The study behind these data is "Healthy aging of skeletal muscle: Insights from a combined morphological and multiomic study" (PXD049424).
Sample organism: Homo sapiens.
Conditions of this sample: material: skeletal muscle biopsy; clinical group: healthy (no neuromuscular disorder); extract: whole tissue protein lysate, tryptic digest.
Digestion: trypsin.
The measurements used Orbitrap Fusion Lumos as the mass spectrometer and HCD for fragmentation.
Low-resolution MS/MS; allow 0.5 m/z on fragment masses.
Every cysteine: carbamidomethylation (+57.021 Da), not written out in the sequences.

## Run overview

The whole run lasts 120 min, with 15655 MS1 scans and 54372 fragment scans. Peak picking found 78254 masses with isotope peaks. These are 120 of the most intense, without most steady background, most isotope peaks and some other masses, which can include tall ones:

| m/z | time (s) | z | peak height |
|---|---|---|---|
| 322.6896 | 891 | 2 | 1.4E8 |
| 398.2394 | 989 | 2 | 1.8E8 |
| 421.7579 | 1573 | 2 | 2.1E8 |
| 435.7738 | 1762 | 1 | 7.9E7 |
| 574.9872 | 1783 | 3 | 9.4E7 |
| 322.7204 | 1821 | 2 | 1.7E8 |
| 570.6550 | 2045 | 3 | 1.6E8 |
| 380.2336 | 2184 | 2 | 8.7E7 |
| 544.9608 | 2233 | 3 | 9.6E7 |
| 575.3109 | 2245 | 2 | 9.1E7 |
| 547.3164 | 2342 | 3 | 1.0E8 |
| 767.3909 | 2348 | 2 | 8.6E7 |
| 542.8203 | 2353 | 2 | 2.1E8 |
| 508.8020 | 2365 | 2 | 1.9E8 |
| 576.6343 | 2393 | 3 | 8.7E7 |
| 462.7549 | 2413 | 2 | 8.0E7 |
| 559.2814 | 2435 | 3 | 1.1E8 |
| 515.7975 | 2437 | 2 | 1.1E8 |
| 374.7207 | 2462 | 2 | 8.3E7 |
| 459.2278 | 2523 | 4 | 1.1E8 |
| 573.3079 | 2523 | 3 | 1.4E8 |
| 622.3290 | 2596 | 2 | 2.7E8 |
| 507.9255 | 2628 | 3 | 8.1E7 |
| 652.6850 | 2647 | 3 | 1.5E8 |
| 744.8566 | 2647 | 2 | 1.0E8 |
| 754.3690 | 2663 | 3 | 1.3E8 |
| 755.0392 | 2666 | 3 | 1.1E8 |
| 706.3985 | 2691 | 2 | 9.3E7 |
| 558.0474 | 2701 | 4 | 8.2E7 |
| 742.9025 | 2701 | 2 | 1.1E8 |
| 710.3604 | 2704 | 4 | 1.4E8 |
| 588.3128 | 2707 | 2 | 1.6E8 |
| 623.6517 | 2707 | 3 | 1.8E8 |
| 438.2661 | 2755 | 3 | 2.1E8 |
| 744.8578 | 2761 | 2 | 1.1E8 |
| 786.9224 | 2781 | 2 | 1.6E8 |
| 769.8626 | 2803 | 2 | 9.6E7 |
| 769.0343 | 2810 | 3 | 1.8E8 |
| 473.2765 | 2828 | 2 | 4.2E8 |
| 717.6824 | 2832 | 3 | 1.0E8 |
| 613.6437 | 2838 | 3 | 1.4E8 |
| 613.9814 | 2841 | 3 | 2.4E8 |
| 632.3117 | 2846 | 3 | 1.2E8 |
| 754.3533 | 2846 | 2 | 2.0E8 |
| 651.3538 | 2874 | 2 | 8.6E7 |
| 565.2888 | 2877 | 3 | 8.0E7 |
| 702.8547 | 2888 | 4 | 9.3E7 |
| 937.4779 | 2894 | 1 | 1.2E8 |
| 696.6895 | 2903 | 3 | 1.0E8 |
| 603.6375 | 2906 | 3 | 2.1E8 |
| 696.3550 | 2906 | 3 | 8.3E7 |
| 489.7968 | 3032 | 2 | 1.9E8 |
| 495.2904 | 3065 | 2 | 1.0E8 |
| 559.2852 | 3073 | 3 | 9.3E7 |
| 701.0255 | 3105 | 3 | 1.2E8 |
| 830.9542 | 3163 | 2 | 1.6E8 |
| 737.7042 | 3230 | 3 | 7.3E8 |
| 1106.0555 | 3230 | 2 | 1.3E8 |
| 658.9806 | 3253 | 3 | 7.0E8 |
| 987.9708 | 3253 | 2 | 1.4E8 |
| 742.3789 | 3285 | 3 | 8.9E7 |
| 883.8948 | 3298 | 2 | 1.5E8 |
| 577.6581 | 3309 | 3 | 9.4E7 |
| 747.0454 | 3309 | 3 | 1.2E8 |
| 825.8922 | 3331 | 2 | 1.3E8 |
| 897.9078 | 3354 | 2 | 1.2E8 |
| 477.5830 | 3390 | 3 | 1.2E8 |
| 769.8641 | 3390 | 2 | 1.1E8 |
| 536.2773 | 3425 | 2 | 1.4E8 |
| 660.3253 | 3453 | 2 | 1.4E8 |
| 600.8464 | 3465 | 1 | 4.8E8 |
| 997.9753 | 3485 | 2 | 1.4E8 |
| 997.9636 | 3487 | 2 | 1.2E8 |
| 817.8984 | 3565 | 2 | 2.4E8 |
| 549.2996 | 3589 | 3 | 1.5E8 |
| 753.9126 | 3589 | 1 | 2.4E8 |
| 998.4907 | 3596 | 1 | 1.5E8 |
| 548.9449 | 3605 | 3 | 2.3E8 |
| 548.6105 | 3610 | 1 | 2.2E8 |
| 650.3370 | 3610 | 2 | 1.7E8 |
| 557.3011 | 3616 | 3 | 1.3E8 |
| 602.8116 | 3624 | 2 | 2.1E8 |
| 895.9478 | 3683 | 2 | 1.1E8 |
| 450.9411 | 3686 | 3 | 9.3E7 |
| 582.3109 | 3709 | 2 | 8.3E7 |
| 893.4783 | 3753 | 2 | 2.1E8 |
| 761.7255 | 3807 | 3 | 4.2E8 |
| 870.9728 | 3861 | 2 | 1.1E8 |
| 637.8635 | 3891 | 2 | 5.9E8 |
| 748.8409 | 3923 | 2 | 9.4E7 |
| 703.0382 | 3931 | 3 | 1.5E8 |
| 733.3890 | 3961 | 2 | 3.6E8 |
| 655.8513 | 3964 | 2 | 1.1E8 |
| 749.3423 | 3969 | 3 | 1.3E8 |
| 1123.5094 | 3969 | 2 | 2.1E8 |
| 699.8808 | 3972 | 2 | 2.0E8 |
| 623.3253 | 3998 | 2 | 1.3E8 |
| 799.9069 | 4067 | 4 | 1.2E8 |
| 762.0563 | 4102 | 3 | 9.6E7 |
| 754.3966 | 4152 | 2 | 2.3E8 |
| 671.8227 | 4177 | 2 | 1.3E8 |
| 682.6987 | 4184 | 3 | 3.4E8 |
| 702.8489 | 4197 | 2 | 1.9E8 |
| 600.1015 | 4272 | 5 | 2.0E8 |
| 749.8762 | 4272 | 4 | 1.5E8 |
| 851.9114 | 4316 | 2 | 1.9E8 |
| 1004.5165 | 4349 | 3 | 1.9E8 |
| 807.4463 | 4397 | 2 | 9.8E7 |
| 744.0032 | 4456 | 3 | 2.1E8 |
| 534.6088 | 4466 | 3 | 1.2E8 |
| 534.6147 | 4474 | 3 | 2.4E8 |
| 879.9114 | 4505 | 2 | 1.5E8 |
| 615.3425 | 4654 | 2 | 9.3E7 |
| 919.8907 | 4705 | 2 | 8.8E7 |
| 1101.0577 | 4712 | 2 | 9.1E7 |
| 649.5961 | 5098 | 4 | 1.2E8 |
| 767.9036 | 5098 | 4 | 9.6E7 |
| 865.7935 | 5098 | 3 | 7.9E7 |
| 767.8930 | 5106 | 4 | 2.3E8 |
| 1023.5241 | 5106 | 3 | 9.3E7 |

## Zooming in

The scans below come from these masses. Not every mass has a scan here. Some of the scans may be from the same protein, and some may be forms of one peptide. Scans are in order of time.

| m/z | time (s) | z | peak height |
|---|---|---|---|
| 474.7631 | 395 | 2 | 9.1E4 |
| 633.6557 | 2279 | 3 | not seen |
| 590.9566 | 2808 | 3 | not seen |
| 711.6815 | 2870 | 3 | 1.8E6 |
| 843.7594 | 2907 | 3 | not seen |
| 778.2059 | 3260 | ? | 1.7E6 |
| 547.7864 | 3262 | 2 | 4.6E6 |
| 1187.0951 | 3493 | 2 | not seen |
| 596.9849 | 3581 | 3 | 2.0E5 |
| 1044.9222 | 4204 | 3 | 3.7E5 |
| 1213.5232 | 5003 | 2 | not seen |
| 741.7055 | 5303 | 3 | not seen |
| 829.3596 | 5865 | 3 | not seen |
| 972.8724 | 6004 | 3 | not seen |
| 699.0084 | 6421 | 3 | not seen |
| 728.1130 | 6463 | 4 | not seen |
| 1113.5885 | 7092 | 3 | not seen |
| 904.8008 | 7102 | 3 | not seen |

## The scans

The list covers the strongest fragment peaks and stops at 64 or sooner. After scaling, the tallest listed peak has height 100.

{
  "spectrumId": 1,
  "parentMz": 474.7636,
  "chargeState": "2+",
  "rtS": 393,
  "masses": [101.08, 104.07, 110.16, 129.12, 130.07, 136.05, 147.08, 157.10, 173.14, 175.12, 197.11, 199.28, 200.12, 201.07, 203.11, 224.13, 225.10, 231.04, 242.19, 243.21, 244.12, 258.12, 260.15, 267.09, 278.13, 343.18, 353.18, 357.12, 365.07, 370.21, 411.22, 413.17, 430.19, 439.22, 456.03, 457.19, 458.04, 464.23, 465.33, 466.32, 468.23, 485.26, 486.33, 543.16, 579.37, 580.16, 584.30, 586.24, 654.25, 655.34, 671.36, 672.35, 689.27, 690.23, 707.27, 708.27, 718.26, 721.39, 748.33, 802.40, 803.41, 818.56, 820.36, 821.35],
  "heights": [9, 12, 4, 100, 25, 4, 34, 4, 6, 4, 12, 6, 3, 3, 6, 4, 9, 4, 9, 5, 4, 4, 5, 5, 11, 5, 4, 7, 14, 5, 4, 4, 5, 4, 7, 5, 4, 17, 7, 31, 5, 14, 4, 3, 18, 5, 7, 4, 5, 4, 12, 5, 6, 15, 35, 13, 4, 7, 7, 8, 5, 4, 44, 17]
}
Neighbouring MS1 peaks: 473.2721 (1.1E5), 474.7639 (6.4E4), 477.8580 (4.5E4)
Fragment ions: 101.08 -> a1; 104.07 -> immonium M; 129.12 -> y1-18; 147.08 -> y1; 224.13 -> b2-18; 225.10 -> b2-17; 242.19 -> b2; 260.15 -> y2-18; 278.13 -> y2; 353.18 -> b3-17; 365.07 -> y3; 370.21 -> b3; 464.23 -> y4; 465.33 -> y4 iso1; 468.23 -> b4-17; 485.26 -> b4; 486.33 -> b4 iso1; 579.37 -> y5; 584.30 -> b5; 654.25 -> b6-17; 671.36 -> b6; 672.35 -> b6 iso1; 689.27 -> y6-18; 690.23 -> y6-17; 707.27 -> y6; 708.27 -> y6 iso1; 820.36 -> y7; 821.35 -> y7 iso1
Matches: {"KLQDVSMK": "99%"}
From: Dystrophin (DMD, P11532)

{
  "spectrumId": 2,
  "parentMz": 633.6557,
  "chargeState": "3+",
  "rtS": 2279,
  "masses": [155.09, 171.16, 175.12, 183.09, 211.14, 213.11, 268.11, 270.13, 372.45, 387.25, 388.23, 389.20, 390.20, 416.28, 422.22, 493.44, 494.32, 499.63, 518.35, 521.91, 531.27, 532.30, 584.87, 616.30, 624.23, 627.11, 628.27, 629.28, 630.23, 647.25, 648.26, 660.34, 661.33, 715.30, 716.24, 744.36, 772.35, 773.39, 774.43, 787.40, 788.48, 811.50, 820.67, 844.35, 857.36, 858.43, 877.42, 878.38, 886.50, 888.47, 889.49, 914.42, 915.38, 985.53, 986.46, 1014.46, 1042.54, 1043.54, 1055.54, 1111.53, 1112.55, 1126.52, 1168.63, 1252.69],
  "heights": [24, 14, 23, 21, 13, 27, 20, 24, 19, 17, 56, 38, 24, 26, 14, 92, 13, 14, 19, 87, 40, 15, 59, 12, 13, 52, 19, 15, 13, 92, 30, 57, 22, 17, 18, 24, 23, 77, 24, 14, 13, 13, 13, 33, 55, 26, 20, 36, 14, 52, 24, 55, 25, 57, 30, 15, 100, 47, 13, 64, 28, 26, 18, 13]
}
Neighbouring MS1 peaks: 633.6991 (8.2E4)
Fragment ions: 175.12 -> y1; 387.25 -> y6^2; 416.28 -> y3; 493.44 -> y8^2; 518.35 -> b4; 521.91 -> y9^2; 531.27 -> y4; 532.30 -> y4 iso1; 627.11 -> y11^2; 647.25 -> b5; 648.26 -> b5 iso1; 660.34 -> y5; 661.33 -> y5 iso1; 744.36 -> b6; 773.39 -> y6; 774.43 -> y6 iso1; 811.50 -> y14-18^2; 820.67 -> y14^2; 857.36 -> b7; 858.43 -> b7 iso1; 888.47 -> y7; 889.49 -> y7 iso1; 914.42 -> b8; 915.38 -> b8 iso1; 985.53 -> y8; 986.46 -> y8 iso1; 1042.54 -> y9; 1043.54 -> y9 iso1; 1126.52 -> b10; 1252.69 -> y11
Matches: {"KMEEEPLGPDLEDLKR": "99%"}
From: Dystrophin (DMD, P11532)

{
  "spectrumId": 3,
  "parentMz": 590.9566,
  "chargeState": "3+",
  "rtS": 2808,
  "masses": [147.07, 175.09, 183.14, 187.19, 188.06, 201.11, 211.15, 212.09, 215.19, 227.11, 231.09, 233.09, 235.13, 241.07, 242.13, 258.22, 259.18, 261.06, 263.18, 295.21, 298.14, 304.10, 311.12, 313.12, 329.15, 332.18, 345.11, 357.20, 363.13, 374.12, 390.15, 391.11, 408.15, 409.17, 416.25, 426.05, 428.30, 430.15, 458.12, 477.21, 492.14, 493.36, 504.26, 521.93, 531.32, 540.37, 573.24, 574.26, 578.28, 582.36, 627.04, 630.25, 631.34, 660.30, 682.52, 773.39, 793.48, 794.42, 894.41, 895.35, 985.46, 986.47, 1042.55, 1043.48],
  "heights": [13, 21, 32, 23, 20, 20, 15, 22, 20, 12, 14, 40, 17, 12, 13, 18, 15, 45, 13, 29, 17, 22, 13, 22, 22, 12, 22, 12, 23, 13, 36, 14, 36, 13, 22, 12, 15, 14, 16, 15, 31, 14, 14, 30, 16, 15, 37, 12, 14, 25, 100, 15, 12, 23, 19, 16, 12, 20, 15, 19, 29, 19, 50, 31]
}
Compared with scan 2, this peptide measures about 128.10 Da lighter. The peaks in common include scan 2's y3, y4, y5, y6, y8, y9, y9^2 and y11^2. Shifted by that mass: that scan's b4 to 390.15 (b3 here).
Fragment ions: 175.09 -> y1; 233.09 -> a2; 261.06 -> b2; 390.15 -> b3; 416.25 -> y3; 521.93 -> y9^2; 531.32 -> y4; 578.28 -> y10^2; 627.04 -> y11^2; 660.30 -> y5; 773.39 -> y6; 985.46 -> y8; 986.47 -> y8 iso1; 1042.55 -> y9; 1043.48 -> y9 iso1
Matches: {"MEEEPLGPDLEDLKR": "99%"}
From: Dystrophin (DMD, P11532)

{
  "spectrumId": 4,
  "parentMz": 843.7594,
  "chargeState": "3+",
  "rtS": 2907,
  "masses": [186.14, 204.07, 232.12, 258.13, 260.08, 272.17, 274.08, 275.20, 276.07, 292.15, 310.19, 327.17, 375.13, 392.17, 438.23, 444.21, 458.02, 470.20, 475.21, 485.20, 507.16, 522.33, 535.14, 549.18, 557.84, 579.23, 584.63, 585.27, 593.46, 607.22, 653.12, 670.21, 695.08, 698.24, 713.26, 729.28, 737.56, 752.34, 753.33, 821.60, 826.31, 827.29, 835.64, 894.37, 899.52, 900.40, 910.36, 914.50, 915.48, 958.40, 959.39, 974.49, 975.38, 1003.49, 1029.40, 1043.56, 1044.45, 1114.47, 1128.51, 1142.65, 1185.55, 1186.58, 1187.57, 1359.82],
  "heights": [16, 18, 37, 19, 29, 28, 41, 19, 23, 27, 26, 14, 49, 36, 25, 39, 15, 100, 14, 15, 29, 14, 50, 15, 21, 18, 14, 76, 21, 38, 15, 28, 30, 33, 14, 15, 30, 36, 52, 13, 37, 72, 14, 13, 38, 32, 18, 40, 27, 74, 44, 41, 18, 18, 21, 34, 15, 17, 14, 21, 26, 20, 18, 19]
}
Fragment ions: 475.21 -> y4; 485.20 -> b4; 522.33 -> b10^2 or y9^2; 557.84 -> b11^2; 593.46 -> b12^2; 894.37 -> y17^2; 914.50 -> y8; 915.48 -> y8 iso1; 1043.56 -> y9 or b10; 1114.47 -> b11; 1142.65 -> y10; 1185.55 -> b12; 1186.58 -> b12 iso1
Matches: {"RQAEGLSEDGAAMAVEPTQIQLSK": "90%"}
From: Dystrophin (DMD, P11532)

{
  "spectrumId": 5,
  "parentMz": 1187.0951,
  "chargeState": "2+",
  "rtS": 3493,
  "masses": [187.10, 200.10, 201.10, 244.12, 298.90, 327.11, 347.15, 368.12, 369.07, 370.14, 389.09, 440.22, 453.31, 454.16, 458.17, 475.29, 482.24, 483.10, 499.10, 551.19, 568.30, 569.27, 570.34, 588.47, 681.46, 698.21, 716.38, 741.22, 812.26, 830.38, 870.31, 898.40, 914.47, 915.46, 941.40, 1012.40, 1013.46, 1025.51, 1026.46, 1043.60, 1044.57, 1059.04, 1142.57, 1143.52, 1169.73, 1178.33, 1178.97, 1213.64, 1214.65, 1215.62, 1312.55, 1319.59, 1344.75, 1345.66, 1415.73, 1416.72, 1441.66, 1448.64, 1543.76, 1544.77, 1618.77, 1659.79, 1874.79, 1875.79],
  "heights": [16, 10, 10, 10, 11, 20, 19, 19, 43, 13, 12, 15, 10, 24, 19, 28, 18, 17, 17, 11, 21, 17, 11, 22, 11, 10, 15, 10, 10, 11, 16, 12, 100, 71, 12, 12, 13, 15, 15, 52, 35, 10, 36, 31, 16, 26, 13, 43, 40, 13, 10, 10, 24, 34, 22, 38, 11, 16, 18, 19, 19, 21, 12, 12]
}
Compared with scan 4, the neutral mass is about 156.08 Da lighter. The peaks in common include that scan's y4, y8 and y10.
Fragment ions: 200.10 -> b2; 347.15 -> y3; 368.12 -> b4-18; 369.07 -> b4-17; 370.14 -> b4-17 iso1; 458.17 -> y4-17; 475.29 -> y4; 482.24 -> b5-17; 499.10 -> b5; 568.30 -> b6-18; 588.47 -> y5; 698.21 -> b7-17; 716.38 -> y6; 812.26 -> b8-18; 830.38 -> b8; 870.31 -> b9-17; 914.47 -> y8; 915.46 -> y8 iso1; 941.40 -> b10-17; 1012.40 -> b11-17; 1025.51 -> y9-18; 1043.60 -> y9; 1044.57 -> y9 iso1; 1142.57 -> y10; 1143.52 -> y10 iso1; 1178.33 -> parent-18^2; 1213.64 -> y11; 1214.65 -> y11 iso1; 1312.55 -> b14-18; 1344.75 -> y12; 1415.73 -> y13; 1441.66 -> b15-18; 1543.76 -> y15; 1544.77 -> y15 iso1; 1874.79 -> y18; 1875.79 -> y18 iso1
Matches: {"QAEGLSEDGAAMAVEPTQIQLSK": "90%"}
From: Dystrophin (DMD, P11532)

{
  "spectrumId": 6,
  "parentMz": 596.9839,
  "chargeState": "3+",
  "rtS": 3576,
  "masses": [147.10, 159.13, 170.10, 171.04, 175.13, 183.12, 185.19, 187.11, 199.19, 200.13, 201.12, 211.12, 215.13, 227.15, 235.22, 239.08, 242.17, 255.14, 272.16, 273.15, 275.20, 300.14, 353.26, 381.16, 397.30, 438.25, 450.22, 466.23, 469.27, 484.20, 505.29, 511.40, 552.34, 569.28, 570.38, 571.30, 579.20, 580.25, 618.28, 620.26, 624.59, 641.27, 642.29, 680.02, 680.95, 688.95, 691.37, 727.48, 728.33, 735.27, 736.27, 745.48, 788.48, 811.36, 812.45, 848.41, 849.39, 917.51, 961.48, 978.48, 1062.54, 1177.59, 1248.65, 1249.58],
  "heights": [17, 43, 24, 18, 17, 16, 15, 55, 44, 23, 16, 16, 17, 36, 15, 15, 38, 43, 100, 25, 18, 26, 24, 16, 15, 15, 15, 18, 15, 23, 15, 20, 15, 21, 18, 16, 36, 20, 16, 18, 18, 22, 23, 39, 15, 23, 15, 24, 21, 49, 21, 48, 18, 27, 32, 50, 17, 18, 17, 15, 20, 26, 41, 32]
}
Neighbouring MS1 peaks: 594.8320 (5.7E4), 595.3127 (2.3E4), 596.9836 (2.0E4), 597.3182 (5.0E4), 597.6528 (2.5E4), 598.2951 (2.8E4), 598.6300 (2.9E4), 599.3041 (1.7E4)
Fragment ions: 147.10 -> y1; 159.13 -> immonium W; 272.16 -> a2; 275.20 -> y2; 300.14 -> b2; 620.26 -> y5; 680.02 -> y12-18^2; 688.95 -> y12^2; 727.48 -> b6; 735.27 -> y6; 736.27 -> y6 iso1; 745.48 -> y13^2; 848.41 -> y7; 849.39 -> y7 iso1; 961.48 -> y8; 1062.54 -> y9; 1177.59 -> y10; 1248.65 -> y11; 1249.58 -> y11 iso1
Matches: {"WIIQADTLLDESEKK": "99%"}
From: Dystrophin (DMD, P11532)

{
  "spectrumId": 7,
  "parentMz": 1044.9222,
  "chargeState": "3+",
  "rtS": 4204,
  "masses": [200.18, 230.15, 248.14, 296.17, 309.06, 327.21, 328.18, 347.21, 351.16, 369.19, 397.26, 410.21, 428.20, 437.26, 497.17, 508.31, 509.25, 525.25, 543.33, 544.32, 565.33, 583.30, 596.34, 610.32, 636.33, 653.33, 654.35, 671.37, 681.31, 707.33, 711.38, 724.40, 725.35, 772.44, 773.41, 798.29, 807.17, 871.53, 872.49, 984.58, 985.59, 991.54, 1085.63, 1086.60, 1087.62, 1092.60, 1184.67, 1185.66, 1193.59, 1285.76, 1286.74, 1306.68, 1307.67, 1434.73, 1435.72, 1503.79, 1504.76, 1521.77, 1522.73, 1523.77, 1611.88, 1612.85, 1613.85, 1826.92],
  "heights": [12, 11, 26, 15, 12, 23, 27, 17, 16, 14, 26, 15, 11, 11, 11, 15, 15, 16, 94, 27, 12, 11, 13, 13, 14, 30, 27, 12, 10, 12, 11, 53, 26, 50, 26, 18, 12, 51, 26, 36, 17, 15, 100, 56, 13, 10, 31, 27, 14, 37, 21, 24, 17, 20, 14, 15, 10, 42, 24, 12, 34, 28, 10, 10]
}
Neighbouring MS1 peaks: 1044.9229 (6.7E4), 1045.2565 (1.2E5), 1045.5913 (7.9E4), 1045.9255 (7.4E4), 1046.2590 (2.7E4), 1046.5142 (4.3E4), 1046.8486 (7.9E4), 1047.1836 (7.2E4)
Fragment ions: 200.18 -> b2; 230.15 -> y2-18; 248.14 -> y2; 327.21 -> b6^2; 328.18 -> b3; 347.21 -> y3; 397.26 -> a4; 428.20 -> y4-18; 525.25 -> y5-18; 543.33 -> y5; 544.32 -> y5 iso1; 636.33 -> b6-17; 653.33 -> b6; 671.37 -> y6; 707.33 -> b7-17 or y13^2; 724.40 -> b7; 725.35 -> b7 iso1; 772.44 -> y7; 773.41 -> y7 iso1; 871.53 -> y8; 872.49 -> y8 iso1; 984.58 -> y9; 985.59 -> y9 iso1; 991.54 -> b10; 1085.63 -> y10; 1086.60 -> y10 iso1; 1092.60 -> b11; 1184.67 -> y11; 1185.66 -> y11 iso1; 1193.59 -> b12; 1285.76 -> y12; 1286.74 -> y12 iso1; 1306.68 -> b13; 1307.67 -> b13 iso1; 1434.73 -> b15; 1435.72 -> b15 iso1; 1503.79 -> b16-18; 1504.76 -> b16-18 iso1; 1521.77 -> b16; 1522.73 -> b16 iso1; 1611.88 -> y15; 1612.85 -> y15 iso1; 1826.92 -> y18
Matches: {"AKQPDLAPGLTTIGASPTQTVTLVTQPVVTK": "99%"}
From: Dystrophin (DMD, P11532)

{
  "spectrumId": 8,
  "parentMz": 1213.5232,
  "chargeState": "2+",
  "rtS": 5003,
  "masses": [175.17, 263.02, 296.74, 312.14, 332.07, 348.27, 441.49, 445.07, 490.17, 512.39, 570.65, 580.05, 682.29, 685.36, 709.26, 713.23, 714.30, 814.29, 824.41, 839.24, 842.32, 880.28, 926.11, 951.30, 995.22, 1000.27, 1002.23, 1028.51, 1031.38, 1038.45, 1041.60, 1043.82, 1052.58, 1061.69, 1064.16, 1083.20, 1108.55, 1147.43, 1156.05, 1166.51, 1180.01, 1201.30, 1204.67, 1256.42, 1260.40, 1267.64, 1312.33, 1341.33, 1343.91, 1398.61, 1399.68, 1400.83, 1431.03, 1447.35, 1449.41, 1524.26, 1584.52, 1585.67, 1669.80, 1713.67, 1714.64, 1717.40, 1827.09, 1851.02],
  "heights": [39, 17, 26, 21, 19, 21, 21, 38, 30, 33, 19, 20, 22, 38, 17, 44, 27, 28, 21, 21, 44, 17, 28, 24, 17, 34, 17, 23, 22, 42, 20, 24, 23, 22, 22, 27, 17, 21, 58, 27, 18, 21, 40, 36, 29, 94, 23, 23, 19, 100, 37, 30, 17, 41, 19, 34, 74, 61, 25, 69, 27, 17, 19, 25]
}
Fragment ions: 175.17 -> y1; 445.07 -> b4; 580.05 -> y4 or b9^2; 685.36 -> a6; 709.26 -> y5; 713.23 -> b6; 714.30 -> b6 iso1; 814.29 -> a7; 824.41 -> b7-18; 842.32 -> b7; 926.11 -> y14^2; 1028.51 -> b8; 1038.45 -> y8; 1156.05 -> y18^2; 1166.51 -> y9; 1204.67 -> parent-18^2; 1260.40 -> b10; 1267.64 -> y10; 1398.61 -> y11; 1399.68 -> y11 iso1; 1584.52 -> y12; 1585.67 -> y12 iso1; 1713.67 -> y13; 1714.64 -> y13 iso1; 1717.40 -> b14
Matches: {"DLSEMHEWMTQAEEEYLER": "99%"}
From: Dystrophin (DMD, P11532)

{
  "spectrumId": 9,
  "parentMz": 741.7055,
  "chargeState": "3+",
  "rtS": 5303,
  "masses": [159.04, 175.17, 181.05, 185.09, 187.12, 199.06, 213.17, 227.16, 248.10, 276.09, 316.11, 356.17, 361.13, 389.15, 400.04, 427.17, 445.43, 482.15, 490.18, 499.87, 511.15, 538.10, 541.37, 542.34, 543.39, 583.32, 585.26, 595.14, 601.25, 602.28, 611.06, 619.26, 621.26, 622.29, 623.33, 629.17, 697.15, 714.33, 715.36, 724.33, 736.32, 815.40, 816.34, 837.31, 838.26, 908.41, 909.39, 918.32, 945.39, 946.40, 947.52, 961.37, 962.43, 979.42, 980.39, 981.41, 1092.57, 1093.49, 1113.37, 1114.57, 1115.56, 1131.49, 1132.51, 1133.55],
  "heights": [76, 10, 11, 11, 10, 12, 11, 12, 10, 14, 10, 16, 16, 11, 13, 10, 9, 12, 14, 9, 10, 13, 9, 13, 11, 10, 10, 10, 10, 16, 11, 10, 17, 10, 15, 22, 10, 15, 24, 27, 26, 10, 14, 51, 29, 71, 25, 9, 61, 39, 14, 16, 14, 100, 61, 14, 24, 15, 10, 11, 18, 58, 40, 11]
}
Fragment ions: 159.04 -> immonium W; 181.05 -> y3^2; 248.10 -> y2; 361.13 -> y3 or a3; 389.15 -> b3; 490.18 -> y4 or y9^2; 585.26 -> b5-17; 602.28 -> b5; 621.26 -> y5; 715.36 -> b6; 736.32 -> y6; 816.34 -> b7; 837.31 -> y7; 838.26 -> y7 iso1; 908.41 -> y8; 909.39 -> y8 iso1; 945.39 -> b8; 946.40 -> b8 iso1; 979.42 -> y9; 980.39 -> y9 iso1; 1092.57 -> y10; 1093.49 -> y10 iso1; 1131.49 -> b9; 1132.51 -> b9 iso1
Matches: {"KEMNVLTEWLAATDMELTK": "99%"}
From: Dystrophin (DMD, P11532)

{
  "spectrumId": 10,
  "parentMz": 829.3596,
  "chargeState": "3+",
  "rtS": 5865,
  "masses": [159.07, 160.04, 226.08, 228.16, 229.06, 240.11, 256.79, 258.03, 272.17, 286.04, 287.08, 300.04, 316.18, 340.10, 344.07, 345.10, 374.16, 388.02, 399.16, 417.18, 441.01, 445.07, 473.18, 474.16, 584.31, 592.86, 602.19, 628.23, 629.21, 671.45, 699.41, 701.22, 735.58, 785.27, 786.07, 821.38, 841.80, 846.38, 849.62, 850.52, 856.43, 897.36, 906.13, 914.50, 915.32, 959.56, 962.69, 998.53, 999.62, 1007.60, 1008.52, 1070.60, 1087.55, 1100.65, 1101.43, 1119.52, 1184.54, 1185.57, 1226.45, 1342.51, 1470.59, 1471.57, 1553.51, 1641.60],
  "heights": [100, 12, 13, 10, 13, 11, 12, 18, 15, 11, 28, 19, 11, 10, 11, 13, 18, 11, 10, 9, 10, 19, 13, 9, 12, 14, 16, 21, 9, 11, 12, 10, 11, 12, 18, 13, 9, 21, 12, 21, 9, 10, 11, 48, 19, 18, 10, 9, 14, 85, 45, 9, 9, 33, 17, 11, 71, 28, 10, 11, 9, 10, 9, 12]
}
Fragment ions: 159.07 -> immonium W; 258.03 -> y2-17; 287.08 -> b2; 374.16 -> y3; 445.07 -> a3; 473.18 -> b3; 671.45 -> y10^2; 735.58 -> y11^2; 785.27 -> y12^2; 849.62 -> y13^2; 914.50 -> y14^2; 998.53 -> y15-18^2 or b7-18; 999.62 -> b14^2; 1007.60 -> y15^2; 1100.65 -> y16^2; 1226.45 -> y9; 1470.59 -> y11; 1471.57 -> y11 iso1
Matches: {"(ac)-MLWWEEVEDCYEREDVQK": "99%"}
From: Dystrophin (DMD, P11532)

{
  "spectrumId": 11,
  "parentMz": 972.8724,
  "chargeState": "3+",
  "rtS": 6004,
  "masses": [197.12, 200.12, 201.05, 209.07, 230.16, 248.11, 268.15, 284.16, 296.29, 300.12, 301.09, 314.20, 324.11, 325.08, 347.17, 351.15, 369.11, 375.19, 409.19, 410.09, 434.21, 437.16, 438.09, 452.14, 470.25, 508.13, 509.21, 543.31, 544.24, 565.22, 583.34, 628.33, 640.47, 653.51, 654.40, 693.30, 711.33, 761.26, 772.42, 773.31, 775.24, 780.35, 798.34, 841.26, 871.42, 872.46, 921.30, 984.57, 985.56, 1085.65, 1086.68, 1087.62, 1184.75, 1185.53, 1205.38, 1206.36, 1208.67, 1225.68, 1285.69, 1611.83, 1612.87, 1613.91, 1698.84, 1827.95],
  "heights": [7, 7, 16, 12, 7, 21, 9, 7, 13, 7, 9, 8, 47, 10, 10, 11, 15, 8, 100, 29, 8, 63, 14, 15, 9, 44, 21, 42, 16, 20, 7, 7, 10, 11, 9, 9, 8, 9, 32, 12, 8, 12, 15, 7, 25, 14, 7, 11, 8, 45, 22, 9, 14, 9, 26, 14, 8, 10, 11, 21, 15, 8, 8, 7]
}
Relative to scan 7, this peptide measures about 216.15 Da lighter. Recurring here: scan 7's y5, y7, y8, y9, y10, y11, y12 and y15. Shifted by that mass: that scan's b6 to 437.16 (b4 here), b7 to 508.13 (b5 here), b10 to 775.24 (b8 here).
Fragment ions: 209.07 -> b2; 230.16 -> y2-18; 248.11 -> y2; 324.11 -> b3; 347.17 -> y3; 409.19 -> a4; 437.16 -> b4; 438.09 -> b4 iso1; 508.13 -> b5; 543.31 -> y5; 544.24 -> y5 iso1; 653.51 -> b14^2; 693.30 -> b15-18^2 or b15-17^2; 772.42 -> y7; 773.31 -> y7 iso1; 775.24 -> b8; 871.42 -> y8; 872.46 -> y8 iso1; 984.57 -> y9; 985.56 -> y9 iso1; 1085.65 -> y10; 1086.68 -> y10 iso1; 1184.75 -> y11; 1205.38 -> y24^2; 1285.69 -> y12; 1611.83 -> y15; 1612.87 -> y15 iso1; 1698.84 -> y16
Matches: {"(pyro)-QPDLAPGLTTIGASPTQTVTLVTQPVVTK": "99%"}
From: Dystrophin (DMD, P11532)

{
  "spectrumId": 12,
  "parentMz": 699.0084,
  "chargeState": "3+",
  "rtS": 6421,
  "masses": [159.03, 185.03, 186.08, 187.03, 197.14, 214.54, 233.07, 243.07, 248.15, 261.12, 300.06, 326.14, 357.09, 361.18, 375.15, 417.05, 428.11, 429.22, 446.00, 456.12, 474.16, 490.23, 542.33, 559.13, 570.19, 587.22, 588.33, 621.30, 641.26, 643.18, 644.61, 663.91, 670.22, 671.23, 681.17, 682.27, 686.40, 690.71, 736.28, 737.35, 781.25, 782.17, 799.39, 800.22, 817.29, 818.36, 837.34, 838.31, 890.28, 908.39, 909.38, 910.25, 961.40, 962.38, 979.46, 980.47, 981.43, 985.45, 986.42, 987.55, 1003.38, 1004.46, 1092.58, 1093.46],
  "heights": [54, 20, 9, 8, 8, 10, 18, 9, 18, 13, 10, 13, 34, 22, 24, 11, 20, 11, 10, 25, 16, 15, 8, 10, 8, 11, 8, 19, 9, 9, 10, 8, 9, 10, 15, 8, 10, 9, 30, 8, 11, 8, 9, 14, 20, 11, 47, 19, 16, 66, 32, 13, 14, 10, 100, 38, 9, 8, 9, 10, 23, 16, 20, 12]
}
Against scan 9, this peptide measures about 128.09 Da lighter. The peaks in common include scan 9's y2, y5, y6, y7, y8, y9 and y10. Shifted by that mass: scan 9's b3 to 261.12 (b2 here), b5 to 474.16 (b4 here), b6 to 587.22 (b5 here), b8 to 817.29 (b7 here), b9 to 1003.38 (b8 here).
Fragment ions: 159.03 -> immonium W; 233.07 -> a2; 243.07 -> b2-18; 248.15 -> y2; 261.12 -> b2; 357.09 -> b3-18; 361.18 -> y3; 375.15 -> b3; 456.12 -> b4-18; 474.16 -> b4; 490.23 -> y4; 570.19 -> b5-17; 587.22 -> b5; 621.30 -> y5; 671.23 -> b6-17 or b12-18^2; 736.28 -> y6; 737.35 -> y6 iso1; 817.29 -> b7; 818.36 -> b7 iso1; 837.34 -> y7; 838.31 -> y7 iso1; 908.39 -> y8; 909.38 -> y8 iso1; 979.46 -> y9; 980.47 -> y9 iso1; 985.45 -> b8-18; 986.42 -> b8-17; 1003.38 -> b8; 1004.46 -> b8 iso1; 1092.58 -> y10; 1093.46 -> y10 iso1
Matches: {"EMNVLTEWLAATDMELTK": "99%"}
From: Dystrophin (DMD, P11532)

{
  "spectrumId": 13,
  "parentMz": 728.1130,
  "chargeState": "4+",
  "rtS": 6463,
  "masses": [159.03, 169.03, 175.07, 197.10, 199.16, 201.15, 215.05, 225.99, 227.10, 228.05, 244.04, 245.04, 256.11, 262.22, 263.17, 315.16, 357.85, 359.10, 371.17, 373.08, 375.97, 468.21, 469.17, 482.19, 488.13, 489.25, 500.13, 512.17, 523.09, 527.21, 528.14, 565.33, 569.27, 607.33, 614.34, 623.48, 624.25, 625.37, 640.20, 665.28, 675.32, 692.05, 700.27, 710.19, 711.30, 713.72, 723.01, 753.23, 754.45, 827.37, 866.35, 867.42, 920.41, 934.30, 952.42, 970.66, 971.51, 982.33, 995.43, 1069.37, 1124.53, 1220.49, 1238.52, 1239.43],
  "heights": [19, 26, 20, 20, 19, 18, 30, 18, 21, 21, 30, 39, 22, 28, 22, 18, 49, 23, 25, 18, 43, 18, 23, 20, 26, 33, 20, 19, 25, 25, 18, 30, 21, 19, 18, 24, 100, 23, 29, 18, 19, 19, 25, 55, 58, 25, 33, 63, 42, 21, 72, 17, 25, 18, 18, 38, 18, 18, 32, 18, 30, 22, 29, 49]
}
Fragment ions: 175.07 -> y1; 199.16 -> a2; 227.10 -> b2; 262.22 -> y2 or y4^2; 375.97 -> y3; 523.09 -> y4; 527.21 -> b5; 624.25 -> y5; 625.37 -> y5 iso1; 640.20 -> b6; 723.01 -> b14^2; 753.23 -> y6; 866.35 -> y7; 867.42 -> y7 iso1; 920.41 -> y15^2; 952.42 -> b10-18; 995.43 -> y8; 1069.37 -> b11 or b20-18^2; 1124.53 -> y9; 1220.49 -> y10-18; 1238.52 -> y10
Matches: {"ILAQTLTDGGVMDELINEELETFNSR selected as M+1": "98%"}
From: Dystrophin (DMD, P11532)

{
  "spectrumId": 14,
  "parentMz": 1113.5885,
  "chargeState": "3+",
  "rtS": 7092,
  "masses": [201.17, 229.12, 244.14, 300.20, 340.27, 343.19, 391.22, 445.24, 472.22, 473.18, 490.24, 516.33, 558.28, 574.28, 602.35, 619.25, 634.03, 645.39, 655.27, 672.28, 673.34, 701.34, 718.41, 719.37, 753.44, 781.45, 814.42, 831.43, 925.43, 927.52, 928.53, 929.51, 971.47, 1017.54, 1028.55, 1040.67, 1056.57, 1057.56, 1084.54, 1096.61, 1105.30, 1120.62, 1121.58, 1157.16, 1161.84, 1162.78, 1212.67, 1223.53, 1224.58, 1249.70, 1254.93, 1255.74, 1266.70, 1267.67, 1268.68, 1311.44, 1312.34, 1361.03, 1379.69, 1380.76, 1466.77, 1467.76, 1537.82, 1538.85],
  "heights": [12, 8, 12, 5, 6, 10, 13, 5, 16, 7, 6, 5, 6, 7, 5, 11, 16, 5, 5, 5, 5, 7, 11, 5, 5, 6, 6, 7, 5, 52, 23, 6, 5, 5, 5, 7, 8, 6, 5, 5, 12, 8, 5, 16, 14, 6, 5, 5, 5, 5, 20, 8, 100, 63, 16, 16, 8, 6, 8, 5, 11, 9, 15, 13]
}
Fragment ions: 201.17 -> a2; 229.12 -> b2; 343.19 -> b3; 472.22 -> b4; 473.18 -> b4 iso1; 516.33 -> y4; 619.25 -> b5; 634.03 -> y11^2; 645.39 -> y5; 701.34 -> b6-17; 718.41 -> b6; 719.37 -> b6 iso1; 814.42 -> b7-17; 831.43 -> b7; 927.52 -> y8; 928.53 -> y8 iso1; 971.47 -> b17-18^2; 1017.54 -> b8; 1040.67 -> y19^2; 1056.57 -> y9; 1057.56 -> y9 iso1; 1105.30 -> y20^2; 1161.84 -> y21^2; 1249.70 -> y11-17; 1254.93 -> y22^2 or b22^2; 1266.70 -> y11; 1267.67 -> y11 iso1; 1311.44 -> y23^2; 1379.69 -> y12; 1380.76 -> y12 iso1; 1466.77 -> y13; 1467.76 -> y13 iso1; 1537.82 -> y14; 1538.85 -> y14 iso1
Matches: {"DLNEFVLWLEEADNIASIPLEPGKEQQLK": "90%"}
From: Dystrophin (DMD, P11532)

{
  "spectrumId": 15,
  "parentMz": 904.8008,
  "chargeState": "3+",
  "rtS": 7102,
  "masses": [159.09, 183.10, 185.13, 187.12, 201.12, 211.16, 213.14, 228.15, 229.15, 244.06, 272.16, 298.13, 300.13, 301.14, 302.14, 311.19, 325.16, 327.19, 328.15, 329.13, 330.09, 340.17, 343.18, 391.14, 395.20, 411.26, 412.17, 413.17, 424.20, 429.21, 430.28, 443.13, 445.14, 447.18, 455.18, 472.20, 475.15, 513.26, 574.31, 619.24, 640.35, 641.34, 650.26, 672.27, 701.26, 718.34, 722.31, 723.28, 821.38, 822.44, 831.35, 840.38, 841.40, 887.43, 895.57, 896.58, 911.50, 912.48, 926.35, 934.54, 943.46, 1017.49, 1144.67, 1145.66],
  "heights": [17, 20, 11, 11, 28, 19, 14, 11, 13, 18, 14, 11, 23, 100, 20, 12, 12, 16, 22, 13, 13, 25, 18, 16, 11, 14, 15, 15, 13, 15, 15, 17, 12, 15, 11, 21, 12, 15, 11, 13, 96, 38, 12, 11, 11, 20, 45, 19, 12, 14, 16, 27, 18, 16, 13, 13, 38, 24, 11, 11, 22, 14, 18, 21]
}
Compared with scan 14, the neutral mass is about 626.36 Da lighter. Shared peaks include scan 14's b2, b3, b4, b5, b6, b7 and b8. Moved by the same mass: scan 14's y8 to 301.14 (y3 here), y9 to 430.28 (y4 here), y11 to 640.35 (y6 here), y13 to 840.38 (y8 here), y14 to 911.50 (y9 here).
Fragment ions: 159.09 -> immonium W; 187.12 -> y2-17; 201.12 -> a2; 229.15 -> b2; 272.16 -> y5^2; 301.14 -> y3; 325.16 -> b3-18; 343.18 -> b3; 412.17 -> y4-18; 430.28 -> y4; 455.18 -> b4-17; 472.20 -> b4; 619.24 -> b5; 640.35 -> y6; 641.34 -> y6 iso1; 701.26 -> b6-17; 718.34 -> b6; 822.44 -> y8-18; 831.35 -> b7; 840.38 -> y8; 841.40 -> y8 iso1; 911.50 -> y9; 912.48 -> y9 iso1; 1017.49 -> b8
Matches: {"DLNEFVLWLEEADNIASIPLEPGK": "99%"}
From: Dystrophin (DMD, P11532)

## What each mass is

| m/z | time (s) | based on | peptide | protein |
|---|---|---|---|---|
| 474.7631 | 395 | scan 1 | KLQDVSMK | DMD |
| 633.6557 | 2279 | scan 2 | KMEEEPLGPDLEDLKR | DMD |
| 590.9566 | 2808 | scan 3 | MEEEPLGPDLEDLKR | DMD |
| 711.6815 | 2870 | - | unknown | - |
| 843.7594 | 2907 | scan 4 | RQAEGLSEDGAAMAVEPTQIQLSK | DMD |
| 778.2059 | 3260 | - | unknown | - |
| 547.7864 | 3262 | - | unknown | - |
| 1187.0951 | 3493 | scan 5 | QAEGLSEDGAAMAVEPTQIQLSK | DMD |
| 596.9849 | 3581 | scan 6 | WIIQADTLLDESEKK | DMD |
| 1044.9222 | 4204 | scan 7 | AKQPDLAPGLTTIGASPTQTVTLVTQPVVTK | DMD |
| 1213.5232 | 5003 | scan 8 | DLSEMHEWMTQAEEEYLER | DMD |
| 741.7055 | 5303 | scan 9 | KEMNVLTEWLAATDMELTK | DMD |
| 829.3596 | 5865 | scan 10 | (ac)-MLWWEEVEDCYEREDVQK | DMD |
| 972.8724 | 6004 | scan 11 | (pyro)-QPDLAPGLTTIGASPTQTVTLVTQPVVTK | DMD |
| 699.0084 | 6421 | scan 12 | EMNVLTEWLAATDMELTK | DMD |
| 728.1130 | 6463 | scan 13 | ILAQTLTDGGVMDELINEELETFNSR selected as M+1 | DMD |
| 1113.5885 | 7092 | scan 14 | DLNEFVLWLEEADNIASIPLEPGKEQQLK | DMD |
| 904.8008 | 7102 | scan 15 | DLNEFVLWLEEADNIASIPLEPGK | DMD |

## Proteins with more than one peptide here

- Scans 1, 2, 3, 4, 5, 6, 7, 8, 9, 10, 11, 12, 13, 14 and 15: 15 peptides of Dystrophin (DMD, P11532). These scans cover residues 1-18, 473-488, 1165-1183, 1325-1350, 1450-1457, 1578-1596, 1694-1708, 1931-1954, 2219-2247 and 2422-2452 of its 3685 residues.